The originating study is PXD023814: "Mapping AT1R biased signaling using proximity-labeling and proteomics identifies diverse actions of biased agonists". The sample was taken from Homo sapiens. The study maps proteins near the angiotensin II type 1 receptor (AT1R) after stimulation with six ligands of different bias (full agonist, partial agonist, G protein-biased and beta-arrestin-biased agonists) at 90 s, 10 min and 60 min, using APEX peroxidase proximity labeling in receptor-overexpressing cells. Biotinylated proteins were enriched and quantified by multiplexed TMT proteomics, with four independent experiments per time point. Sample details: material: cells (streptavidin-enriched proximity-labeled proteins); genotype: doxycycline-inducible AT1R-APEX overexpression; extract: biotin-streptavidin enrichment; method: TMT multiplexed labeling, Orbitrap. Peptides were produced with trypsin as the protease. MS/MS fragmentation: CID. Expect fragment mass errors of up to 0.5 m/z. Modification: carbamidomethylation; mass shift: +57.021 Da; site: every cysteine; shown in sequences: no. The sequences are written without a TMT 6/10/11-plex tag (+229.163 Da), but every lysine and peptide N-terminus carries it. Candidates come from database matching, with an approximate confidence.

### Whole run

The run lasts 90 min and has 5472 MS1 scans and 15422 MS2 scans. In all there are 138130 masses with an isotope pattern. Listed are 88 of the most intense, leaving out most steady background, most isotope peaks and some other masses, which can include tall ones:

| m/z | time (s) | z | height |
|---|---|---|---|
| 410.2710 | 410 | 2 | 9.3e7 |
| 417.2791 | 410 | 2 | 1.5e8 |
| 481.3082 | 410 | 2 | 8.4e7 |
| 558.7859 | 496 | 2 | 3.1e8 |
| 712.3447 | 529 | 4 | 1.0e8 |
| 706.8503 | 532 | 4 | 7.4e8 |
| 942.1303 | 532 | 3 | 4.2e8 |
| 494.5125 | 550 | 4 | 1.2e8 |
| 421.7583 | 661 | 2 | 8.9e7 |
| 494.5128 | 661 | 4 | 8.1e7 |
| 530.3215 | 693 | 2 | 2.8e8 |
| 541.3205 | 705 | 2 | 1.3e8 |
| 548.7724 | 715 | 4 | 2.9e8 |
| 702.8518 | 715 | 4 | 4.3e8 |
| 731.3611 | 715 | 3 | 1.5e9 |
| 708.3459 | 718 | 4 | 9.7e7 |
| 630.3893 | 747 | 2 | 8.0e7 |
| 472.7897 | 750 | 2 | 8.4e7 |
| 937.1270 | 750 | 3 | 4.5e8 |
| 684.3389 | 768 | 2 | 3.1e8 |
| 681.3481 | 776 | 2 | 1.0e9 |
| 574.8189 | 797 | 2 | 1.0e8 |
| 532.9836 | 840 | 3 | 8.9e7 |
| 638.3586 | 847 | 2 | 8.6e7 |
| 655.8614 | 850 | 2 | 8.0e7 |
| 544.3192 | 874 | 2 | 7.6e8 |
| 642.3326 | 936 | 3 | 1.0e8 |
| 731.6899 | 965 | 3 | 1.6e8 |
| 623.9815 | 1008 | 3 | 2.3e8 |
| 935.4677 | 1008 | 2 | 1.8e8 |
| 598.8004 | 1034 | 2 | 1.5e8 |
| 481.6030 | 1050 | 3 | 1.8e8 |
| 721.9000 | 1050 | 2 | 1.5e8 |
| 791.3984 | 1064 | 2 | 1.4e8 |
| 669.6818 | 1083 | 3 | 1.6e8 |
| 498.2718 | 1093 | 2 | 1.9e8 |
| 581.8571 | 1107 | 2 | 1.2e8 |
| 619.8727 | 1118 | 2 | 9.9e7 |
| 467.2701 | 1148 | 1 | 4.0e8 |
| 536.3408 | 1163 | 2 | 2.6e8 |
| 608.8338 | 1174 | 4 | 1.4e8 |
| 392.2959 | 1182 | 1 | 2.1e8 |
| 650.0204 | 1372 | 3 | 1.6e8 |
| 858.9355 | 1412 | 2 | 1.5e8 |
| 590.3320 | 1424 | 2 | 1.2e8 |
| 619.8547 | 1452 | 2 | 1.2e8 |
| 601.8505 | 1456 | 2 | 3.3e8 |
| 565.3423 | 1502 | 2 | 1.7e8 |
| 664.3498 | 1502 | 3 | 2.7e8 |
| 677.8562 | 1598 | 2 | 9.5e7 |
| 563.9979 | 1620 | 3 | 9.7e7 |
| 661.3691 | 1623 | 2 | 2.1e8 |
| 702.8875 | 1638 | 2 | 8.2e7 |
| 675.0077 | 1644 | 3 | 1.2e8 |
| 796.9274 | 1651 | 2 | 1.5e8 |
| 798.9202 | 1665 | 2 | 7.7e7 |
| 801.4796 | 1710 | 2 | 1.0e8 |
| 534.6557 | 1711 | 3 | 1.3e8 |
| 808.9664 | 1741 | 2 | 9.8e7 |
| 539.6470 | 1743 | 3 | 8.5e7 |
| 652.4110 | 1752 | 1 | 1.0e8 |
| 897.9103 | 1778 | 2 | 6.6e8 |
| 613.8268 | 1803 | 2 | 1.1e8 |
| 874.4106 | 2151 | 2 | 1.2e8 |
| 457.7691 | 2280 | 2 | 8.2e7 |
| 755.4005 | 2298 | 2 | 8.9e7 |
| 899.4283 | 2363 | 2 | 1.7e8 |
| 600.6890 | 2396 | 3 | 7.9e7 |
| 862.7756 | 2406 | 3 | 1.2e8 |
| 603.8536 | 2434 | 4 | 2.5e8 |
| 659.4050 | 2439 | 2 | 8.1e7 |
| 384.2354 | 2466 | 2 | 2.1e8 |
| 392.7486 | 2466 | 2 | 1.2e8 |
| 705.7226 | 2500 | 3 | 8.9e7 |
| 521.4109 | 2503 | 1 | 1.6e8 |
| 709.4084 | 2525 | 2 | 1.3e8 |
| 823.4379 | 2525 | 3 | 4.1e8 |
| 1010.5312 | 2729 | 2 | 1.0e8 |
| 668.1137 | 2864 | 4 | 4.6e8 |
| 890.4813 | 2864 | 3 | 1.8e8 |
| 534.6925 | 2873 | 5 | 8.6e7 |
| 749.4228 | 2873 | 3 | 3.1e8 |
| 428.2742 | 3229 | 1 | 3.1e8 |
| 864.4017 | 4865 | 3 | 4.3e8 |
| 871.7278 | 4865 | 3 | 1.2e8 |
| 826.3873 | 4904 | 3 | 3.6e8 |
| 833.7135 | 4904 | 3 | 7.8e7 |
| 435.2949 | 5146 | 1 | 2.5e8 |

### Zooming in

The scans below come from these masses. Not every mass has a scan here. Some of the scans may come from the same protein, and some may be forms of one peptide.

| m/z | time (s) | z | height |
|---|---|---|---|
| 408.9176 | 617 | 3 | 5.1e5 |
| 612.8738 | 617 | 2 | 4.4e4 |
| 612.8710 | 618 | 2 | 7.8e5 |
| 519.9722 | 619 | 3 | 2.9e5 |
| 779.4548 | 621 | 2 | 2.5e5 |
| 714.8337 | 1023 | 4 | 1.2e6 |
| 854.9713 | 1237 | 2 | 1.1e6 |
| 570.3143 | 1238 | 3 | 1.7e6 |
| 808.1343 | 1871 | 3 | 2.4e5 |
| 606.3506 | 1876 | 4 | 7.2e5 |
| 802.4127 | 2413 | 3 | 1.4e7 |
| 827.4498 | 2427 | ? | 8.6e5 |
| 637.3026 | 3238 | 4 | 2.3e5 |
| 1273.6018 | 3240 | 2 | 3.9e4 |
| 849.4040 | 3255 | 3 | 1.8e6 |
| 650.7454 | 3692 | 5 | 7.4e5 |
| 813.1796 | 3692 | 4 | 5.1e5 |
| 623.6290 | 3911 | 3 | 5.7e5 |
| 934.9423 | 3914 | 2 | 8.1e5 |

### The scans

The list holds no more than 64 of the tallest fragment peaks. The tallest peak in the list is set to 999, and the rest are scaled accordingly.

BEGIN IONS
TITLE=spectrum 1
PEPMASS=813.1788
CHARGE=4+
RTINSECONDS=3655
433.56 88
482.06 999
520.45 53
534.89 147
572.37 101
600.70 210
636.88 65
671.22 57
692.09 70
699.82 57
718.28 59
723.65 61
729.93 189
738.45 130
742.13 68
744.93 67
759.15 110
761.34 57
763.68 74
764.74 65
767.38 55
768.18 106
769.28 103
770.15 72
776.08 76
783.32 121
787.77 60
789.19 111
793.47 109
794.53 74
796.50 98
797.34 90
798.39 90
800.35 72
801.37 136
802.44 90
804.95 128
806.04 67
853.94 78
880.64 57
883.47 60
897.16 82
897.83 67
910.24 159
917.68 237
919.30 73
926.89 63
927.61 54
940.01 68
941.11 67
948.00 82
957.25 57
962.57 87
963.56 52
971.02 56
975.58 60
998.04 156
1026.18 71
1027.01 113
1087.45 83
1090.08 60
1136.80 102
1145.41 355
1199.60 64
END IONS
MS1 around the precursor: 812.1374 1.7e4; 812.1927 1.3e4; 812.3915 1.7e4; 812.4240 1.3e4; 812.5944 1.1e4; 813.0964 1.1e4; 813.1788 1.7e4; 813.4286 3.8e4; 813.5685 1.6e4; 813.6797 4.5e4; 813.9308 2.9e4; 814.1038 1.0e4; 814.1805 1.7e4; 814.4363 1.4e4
Candidate: QSVNVESILGNSCDPEEEAPPPVPVK (fairly confident)
Protein: Phosphoprotein associated with glycosphingolipid-enriched microdomains 1 (PAG1, Q9NWQ8)
Fragment assignments:
| m/z | ion |
|---|---|
| 482.06 | y7++ |
| 572.37 | y3 |
| 433.56 | y6++ |
| 962.57 | y7 |
| 897.16 | y14++ |
| 1026.18 | y17++ |
| 1199.60 | b9 |
| 963.56 | y7 13C |

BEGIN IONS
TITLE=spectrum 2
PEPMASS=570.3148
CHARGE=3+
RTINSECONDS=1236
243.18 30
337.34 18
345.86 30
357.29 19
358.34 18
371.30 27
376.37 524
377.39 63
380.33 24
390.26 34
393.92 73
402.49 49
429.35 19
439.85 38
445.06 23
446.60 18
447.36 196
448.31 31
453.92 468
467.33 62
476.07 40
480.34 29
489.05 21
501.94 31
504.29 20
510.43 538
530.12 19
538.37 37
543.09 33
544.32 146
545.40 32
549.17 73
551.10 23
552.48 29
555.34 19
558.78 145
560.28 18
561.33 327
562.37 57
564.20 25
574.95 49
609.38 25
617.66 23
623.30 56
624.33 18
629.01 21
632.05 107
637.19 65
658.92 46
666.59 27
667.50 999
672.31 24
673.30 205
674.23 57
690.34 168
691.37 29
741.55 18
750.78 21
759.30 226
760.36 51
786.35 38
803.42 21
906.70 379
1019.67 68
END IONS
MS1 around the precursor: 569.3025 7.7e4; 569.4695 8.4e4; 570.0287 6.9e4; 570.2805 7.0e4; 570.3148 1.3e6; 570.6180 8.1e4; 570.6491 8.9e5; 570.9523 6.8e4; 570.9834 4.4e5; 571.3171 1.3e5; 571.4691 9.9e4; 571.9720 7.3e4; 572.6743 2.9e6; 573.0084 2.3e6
Candidate: QADSQFLENAK (confident)
Protein: Band 4.1-like protein 2 (EPB41L2, O43491)
Fragment assignments:
| m/z | ion |
|---|---|
| 667.50 | b10++ |
| 510.43 | b7++ |
| 376.37 | y1 |
| 453.92 | b6++ |
| 906.70 | b6 |
| 561.33 | y3 |
| 759.30 | b5 |
| 673.30 | y4-NH3 |
| 447.36 | y2 |
| 690.34 | y4 |
| 544.32 | b3 |
| 632.05 | b9++ or y9-H2O++ |
| 1019.67 | b7 |
| 377.39 | y1 13C |
| 562.37 | y3 13C |
| 674.23 | y4-NH3 13C |
| 760.36 | b5 13C |
| 402.49 | y5++ |
| 545.40 | b3 13C |
| 448.31 | y2 13C |
| 691.37 | y4 13C |
| 380.33 | b5++ |
| 803.42 | y5 |

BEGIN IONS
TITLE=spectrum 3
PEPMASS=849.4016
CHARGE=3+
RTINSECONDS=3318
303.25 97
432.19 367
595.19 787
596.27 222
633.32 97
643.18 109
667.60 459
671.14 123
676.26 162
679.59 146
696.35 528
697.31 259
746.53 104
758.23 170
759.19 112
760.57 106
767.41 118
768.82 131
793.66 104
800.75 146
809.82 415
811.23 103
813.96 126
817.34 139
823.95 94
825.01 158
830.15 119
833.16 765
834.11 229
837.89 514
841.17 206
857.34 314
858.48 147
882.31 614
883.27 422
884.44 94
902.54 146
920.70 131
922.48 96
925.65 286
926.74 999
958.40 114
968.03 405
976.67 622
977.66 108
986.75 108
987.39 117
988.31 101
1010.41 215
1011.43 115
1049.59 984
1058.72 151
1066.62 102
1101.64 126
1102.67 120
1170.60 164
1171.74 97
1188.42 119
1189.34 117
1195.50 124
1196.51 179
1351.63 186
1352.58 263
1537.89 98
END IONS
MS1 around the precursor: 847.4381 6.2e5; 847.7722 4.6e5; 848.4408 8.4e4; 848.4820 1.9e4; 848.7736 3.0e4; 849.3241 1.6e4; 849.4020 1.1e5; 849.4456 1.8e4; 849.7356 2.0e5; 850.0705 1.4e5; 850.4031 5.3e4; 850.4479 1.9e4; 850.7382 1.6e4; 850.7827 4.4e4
Candidate: WINDVEDSYGQQWTYEQR (confident)
Protein: Sodium/potassium-transporting ATPase subunit alpha-1 (ATP1A1, P05023)
Fragment assignments:
| m/z | ion |
|---|---|
| 595.19 | y4 |
| 833.16 | b12++ |
| 976.67 | b14++ |
| 882.31 | y6 |
| 696.35 | y5 |
| 667.60 | b9-H2O++ |
| 883.27 | y6 13C |
| 432.19 | y3 |
| 857.34 | b5 |
| 697.31 | y5 13C |
| 596.27 | y4 13C |
| 1010.41 | y7 |
| 1351.63 | b9 |
| 758.23 | b4 |
| 676.26 | b9++ |
| 858.48 | b5 13C |
| 679.59 | y10++ |
| 768.82 | b11++ |
| 1195.50 | y9 |
| 1188.42 | b8 |
| 1011.43 | y7 13C |
| 643.18 | b3 |
| 303.25 | y2 |
| 823.95 | b12-H2O++ |

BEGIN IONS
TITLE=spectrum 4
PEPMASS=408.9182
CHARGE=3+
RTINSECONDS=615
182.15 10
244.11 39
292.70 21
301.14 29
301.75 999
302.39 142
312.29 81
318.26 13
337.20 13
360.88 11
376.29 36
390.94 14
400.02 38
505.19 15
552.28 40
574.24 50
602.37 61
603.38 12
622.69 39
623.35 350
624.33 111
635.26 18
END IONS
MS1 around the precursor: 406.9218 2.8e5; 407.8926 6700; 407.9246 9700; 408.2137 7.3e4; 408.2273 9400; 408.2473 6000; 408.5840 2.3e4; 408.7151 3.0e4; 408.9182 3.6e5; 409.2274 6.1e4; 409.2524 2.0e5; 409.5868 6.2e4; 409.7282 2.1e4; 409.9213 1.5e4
Candidate: APPGAPEK (confident)
Protein: Synaptophysin (SYP, P08247)
Fragment assignments:
| m/z | ion |
|---|---|
| 301.75 | y3++ |
| 623.35 | b5 |
| 624.33 | b5 13C |
| 312.29 | b5++ |
| 602.37 | y3 |
| 552.28 | b4 |
| 376.29 | y1 |
| 301.14 | b1 |
| 603.38 | y3 13C |

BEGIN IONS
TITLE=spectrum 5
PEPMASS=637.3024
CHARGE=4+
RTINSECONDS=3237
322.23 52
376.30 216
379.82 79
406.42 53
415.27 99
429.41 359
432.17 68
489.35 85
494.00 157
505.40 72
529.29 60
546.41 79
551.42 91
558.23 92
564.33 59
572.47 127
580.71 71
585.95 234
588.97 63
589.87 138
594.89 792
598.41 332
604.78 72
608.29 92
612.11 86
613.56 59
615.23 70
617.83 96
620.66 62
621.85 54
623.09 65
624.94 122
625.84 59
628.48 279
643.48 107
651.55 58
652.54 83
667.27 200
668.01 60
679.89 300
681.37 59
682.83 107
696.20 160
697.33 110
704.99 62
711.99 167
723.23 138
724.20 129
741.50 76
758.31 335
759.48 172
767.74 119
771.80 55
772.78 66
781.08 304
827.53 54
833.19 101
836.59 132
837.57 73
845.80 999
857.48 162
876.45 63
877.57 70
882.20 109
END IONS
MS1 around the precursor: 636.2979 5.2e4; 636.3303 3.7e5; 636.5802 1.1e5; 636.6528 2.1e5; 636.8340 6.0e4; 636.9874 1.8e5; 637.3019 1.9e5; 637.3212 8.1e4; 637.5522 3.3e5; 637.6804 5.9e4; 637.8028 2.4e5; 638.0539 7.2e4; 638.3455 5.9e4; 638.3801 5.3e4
The same neutral mass as scan 3, in a different charge state. The peaks in common include scan 3's b4, b5, y3, y5, y6 and y10++.
Candidate: WINDVEDSYGQQWTYEQR (confident)
Protein: Sodium/potassium-transporting ATPase subunit alpha-1 (ATP1A1, P05023)
Fragment assignments:
| m/z | ion |
|---|---|
| 845.80 | y13++ |
| 594.89 | y4 or b8++ |
| 429.41 | b5++ |
| 758.31 | b4 |
| 598.41 | y9++ |
| 781.08 | y12++ |
| 679.89 | y10++ |
| 667.27 | b9-H2O++ |
| 759.48 | b4 13C |
| 857.48 | b5 |
| 696.20 | y5 |
| 723.23 | y11++ |
| 882.20 | y6 |
| 615.23 | a3 |
| 432.17 | y3 |
| 529.29 | b2 |

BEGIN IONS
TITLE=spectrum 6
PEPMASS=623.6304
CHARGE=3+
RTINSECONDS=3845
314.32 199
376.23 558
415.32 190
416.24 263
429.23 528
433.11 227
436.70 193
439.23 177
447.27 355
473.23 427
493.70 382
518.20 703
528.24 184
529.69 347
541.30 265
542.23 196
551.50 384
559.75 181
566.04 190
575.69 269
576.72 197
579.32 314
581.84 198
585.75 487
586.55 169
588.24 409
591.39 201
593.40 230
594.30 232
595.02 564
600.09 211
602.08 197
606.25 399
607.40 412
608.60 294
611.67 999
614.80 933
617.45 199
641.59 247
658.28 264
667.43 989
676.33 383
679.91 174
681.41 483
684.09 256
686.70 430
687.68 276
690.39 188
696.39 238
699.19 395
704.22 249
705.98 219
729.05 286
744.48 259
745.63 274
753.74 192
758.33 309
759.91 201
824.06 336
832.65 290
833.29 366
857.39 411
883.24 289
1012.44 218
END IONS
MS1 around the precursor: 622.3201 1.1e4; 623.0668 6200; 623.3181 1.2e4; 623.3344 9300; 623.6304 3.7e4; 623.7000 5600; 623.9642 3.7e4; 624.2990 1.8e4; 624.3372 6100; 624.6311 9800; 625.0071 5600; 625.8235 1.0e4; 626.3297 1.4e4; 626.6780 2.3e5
Against scan 3, the neutral mass is about 677.31 Da lighter. Shared peaks include that scan's b4, b5, b9++ and b12++. Moved by the same mass: that scan's y9 to 518.20 (y4 here).
Candidate: WINDVEDSYGQQW (leaning)
Protein: Sodium/potassium-transporting ATPase subunit alpha-1 (ATP1A1, P05023), if the peptide is right
Fragment assignments:
| m/z | ion |
|---|---|
| 667.43 | b9-H2O++ |
| 518.20 | y4 |
| 595.02 | b8++ |
| 585.75 | b8-H2O++ |
| 681.41 | y5 |
| 857.39 | b5 |
| 551.50 | b7++ |
| 676.33 | b9++ |
| 493.70 | b6++ |
| 833.29 | b12++ |
| 824.06 | b12-H2O++ |
| 758.33 | b4 |
| 883.24 | y7 |
| 416.24 | b1 |
| 1012.44 | y8 |
| 759.91 | b11-H2O++ |

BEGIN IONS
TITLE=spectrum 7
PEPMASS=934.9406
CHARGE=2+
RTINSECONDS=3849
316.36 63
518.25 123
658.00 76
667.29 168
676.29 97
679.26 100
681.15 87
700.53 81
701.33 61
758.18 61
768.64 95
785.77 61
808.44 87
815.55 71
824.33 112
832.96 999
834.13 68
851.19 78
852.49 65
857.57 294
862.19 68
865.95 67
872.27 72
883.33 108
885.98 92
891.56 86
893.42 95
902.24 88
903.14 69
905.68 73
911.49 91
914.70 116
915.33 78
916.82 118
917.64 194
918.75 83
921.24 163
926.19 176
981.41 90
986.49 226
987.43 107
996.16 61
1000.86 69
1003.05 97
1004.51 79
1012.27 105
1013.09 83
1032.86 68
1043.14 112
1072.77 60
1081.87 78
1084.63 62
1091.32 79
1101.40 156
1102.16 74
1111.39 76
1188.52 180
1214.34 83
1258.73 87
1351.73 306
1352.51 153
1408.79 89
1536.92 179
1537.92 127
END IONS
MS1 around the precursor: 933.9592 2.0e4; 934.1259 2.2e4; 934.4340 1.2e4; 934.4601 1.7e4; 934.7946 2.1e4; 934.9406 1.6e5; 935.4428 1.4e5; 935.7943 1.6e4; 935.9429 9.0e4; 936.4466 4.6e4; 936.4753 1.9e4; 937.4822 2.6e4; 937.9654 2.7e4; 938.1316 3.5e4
Against scan 3, this peptide measures about 677.32 Da lighter. Shared peaks include that scan's b4, b5, b8 and b9. Moved by the same mass: scan 3's y9 to 518.25 (y4 here).
Candidate: WINDVEDSYGQQW (confident)
Protein: Sodium/potassium-transporting ATPase subunit alpha-1 (ATP1A1, P05023)
Fragment assignments:
| m/z | ion |
|---|---|
| 1351.73 | b9 |
| 857.57 | b5 |
| 986.49 | b6 |
| 1188.52 | b8 |
| 1536.92 | b11 |
| 926.19 | prec-H2O++ |
| 1101.40 | b7 |
| 1537.92 | b11 13C |
| 518.25 | y4 |
| 883.33 | y7 |
| 987.43 | b6 13C |
| 1012.27 | y8 |
| 1408.79 | b10 |
| 681.15 | y5 |
| 1013.09 | y8 13C |
| 1111.39 | y9 |
| 1084.63 | b7-NH3 |
| 758.18 | b4 |

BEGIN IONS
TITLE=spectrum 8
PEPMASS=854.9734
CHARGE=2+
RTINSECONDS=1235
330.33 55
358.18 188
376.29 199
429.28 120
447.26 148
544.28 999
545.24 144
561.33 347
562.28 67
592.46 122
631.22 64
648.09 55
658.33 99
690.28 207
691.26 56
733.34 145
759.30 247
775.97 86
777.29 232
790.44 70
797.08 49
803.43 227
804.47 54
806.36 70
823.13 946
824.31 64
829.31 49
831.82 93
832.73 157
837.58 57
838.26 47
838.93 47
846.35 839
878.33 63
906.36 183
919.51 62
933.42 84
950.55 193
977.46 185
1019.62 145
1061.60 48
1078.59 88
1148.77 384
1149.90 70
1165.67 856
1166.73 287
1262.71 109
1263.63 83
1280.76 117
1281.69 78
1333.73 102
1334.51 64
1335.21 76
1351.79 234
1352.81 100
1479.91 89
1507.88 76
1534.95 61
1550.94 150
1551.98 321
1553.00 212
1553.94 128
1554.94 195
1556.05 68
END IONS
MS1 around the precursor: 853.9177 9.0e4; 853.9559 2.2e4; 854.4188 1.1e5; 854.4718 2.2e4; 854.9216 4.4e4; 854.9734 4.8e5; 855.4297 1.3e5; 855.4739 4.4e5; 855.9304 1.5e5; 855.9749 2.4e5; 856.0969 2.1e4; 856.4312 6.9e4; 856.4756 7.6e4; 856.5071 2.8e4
Same neutral mass as scan 2, at another charge and at about the same time. Shared peaks include scan 2's b5, b6, b7, y1, y2, y3, y4 and y5.
Candidate: QADSQFLENAK (fairly confident)
Protein: Band 4.1-like protein 2 (EPB41L2, O43491)
Fragment assignments:
| m/z | ion |
|---|---|
| 544.28 | b3 |
| 1165.67 | y8 |
| 846.35 | prec-H2O++ |
| 561.33 | y3 |
| 1166.73 | y8 13C |
| 759.30 | b5 |
| 1351.79 | y10 |
| 803.43 | y5 |
| 690.28 | y4 |
| 376.29 | y1 |
| 950.55 | y6 |
| 358.18 | b1 |
| 906.36 | b6 |
| 447.26 | y2 |
| 1019.62 | b7 |
| 545.24 | b3 13C |
| 429.28 | b2 |
| 1280.76 | y9 |
| 1262.71 | b9 or y9-H2O |
| 1333.73 | b10 |
| 1352.81 | y10 13C |
| 1078.59 | y7 |
| 933.42 | y6-NH3 |
| 1281.69 | y9 13C |
| 562.28 | y3 13C |
| 631.22 | b4 |
| 691.26 | y4 13C |
| 330.33 | a1 |
| 804.47 | y5 13C |
| 1061.60 | y7-NH3 |

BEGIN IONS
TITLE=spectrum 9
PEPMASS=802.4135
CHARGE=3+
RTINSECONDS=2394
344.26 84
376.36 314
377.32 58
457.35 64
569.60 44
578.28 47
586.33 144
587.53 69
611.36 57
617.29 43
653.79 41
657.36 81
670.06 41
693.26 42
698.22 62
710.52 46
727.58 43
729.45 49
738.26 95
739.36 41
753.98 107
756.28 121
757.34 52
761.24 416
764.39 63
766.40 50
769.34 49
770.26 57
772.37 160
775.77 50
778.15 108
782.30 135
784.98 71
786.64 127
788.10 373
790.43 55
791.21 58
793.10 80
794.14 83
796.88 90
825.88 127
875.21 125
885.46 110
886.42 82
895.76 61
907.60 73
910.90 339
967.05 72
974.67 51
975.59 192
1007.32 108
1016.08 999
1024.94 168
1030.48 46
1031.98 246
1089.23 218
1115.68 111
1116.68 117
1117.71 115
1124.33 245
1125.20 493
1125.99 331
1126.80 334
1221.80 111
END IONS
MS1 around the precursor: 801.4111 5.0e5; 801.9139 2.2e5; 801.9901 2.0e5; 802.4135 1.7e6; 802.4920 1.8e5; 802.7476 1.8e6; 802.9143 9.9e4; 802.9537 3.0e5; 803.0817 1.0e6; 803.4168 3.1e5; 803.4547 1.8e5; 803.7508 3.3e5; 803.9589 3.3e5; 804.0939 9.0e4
Candidate: no peptide assigned

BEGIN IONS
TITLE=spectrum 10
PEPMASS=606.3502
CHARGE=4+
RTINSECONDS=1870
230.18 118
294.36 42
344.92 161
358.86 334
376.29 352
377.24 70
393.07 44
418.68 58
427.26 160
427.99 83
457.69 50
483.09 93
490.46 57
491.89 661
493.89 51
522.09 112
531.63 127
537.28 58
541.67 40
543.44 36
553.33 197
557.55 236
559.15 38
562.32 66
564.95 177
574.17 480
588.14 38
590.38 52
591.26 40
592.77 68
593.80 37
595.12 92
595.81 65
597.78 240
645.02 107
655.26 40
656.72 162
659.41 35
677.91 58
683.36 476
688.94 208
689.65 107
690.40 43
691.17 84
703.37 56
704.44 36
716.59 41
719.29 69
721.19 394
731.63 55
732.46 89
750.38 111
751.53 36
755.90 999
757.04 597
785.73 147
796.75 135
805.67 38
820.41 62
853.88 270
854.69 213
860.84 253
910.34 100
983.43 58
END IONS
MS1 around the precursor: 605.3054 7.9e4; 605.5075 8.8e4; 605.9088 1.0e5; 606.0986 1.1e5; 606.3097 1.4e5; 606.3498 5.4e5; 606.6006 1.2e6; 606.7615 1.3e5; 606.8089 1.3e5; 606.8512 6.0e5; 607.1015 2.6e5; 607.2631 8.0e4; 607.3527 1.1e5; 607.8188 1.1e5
Candidate: KEPTQAVVEEQVLDK and a sodium ion in place of a proton (+21.982 Da), position not fixed by the fragments (fairly confident)
Protein: Band 4.1-like protein 2 (EPB41L2, O43491)
Fragment assignments:
| m/z | ion |
|---|---|
| 491.89 | y6++ |
| 721.19 | b9++ |
| 376.29 | y1 |
| 358.86 | b2++ |
| 853.88 | y13++ |
| 860.84 | b11++ |
| 557.55 | b6++ |
| 656.72 | b8++ |
| 796.75 | b10++ or y12-H2O++ |
| 522.09 | b5++ |
| 910.34 | b12++ |
| 691.17 | y10++ |
| 377.24 | y1 13C |
| 703.37 | y4 |
| 716.59 | b2 |
| 805.67 | y12++ |

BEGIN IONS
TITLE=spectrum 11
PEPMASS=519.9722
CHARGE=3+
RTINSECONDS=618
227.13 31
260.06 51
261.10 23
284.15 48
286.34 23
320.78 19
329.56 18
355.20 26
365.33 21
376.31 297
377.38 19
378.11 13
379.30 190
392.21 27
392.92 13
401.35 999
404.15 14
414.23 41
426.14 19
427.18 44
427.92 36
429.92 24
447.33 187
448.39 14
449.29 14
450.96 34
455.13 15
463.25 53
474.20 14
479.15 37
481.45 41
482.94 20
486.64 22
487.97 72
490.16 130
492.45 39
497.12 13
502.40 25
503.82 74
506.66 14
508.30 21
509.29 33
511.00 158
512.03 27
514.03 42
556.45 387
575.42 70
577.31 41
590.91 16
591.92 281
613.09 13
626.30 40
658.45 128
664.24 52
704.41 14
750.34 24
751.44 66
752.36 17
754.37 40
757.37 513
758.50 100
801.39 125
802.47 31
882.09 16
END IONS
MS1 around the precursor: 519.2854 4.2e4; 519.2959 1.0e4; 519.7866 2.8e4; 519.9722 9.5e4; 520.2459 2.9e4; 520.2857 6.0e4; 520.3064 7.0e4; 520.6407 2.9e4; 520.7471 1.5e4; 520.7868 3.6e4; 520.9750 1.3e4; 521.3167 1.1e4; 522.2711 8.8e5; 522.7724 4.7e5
Candidate: QATQVPEGAAK (confident)
Protein: Piezo-type mechanosensitive ion channel component 1 (PIEZO1, Q92508)
Fragment assignments:
| m/z | ion |
|---|---|
| 401.35 | a2 or y6++ |
| 757.37 | b5 |
| 556.45 | b9++ |
| 376.31 | y1 |
| 591.92 | b10++ or y10-H2O++ |
| 379.30 | b5++ |
| 447.33 | y2 |
| 658.45 | b4 |
| 801.39 | y6 |
| 758.50 | b5 13C |
| 575.42 | y4 |
| 492.45 | b7++ |
| 427.92 | b6++ |
| 450.96 | y7++ |
| 802.47 | y6 13C |
| 502.40 | a3 |
| 377.38 | y1 13C |
| 448.39 | y2 13C |
| 704.41 | y5 |

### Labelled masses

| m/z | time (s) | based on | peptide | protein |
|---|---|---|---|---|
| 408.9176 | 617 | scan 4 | APPGAPEK | SYP |
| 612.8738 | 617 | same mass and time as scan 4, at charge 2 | APPGAPEK | SYP |
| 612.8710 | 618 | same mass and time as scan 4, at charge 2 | APPGAPEK | SYP |
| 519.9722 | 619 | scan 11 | QATQVPEGAAK | PIEZO1 |
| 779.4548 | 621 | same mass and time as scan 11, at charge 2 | QATQVPEGAAK | PIEZO1 |
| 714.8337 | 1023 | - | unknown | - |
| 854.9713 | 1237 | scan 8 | QADSQFLENAK | EPB41L2 |
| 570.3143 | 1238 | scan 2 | QADSQFLENAK | EPB41L2 |
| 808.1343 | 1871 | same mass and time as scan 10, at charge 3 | KEPTQAVVEEQVLDK, carrying a sodium ion in place of a proton (+21.982 Da) at an undetermined site | EPB41L2 |
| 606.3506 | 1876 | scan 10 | KEPTQAVVEEQVLDK plus a sodium ion in place of a proton (+21.982 Da), site not determined | EPB41L2 |
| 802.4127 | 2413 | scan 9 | unknown | - |
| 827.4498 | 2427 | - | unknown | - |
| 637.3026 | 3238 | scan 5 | WINDVEDSYGQQWTYEQR | ATP1A1 |
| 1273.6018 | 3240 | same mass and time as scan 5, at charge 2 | WINDVEDSYGQQWTYEQR | ATP1A1 |
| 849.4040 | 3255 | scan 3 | WINDVEDSYGQQWTYEQR | ATP1A1 |
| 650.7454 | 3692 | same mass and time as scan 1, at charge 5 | QSVNVESILGNSCDPEEEAPPPVPVK | PAG1 |
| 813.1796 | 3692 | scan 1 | QSVNVESILGNSCDPEEEAPPPVPVK | PAG1 |
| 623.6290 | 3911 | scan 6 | WINDVEDSYGQQW (uncertain) | ATP1A1, if the peptide is right |
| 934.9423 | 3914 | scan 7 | WINDVEDSYGQQW | ATP1A1 |

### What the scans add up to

- Scans 2, 8 and 10: 2 peptides of Band 4.1-like protein 2 (EPB41L2, O43491). These scans cover residues 100-114 and 389-399 of its 1005 residues.
- Scans 3, 5 and 7: 2 peptides of Sodium/potassium-transporting ATPase subunit alpha-1 (ATP1A1, P05023). These scans cover residues 894-911 of its 1023 residues. Scan 6 may belong here too.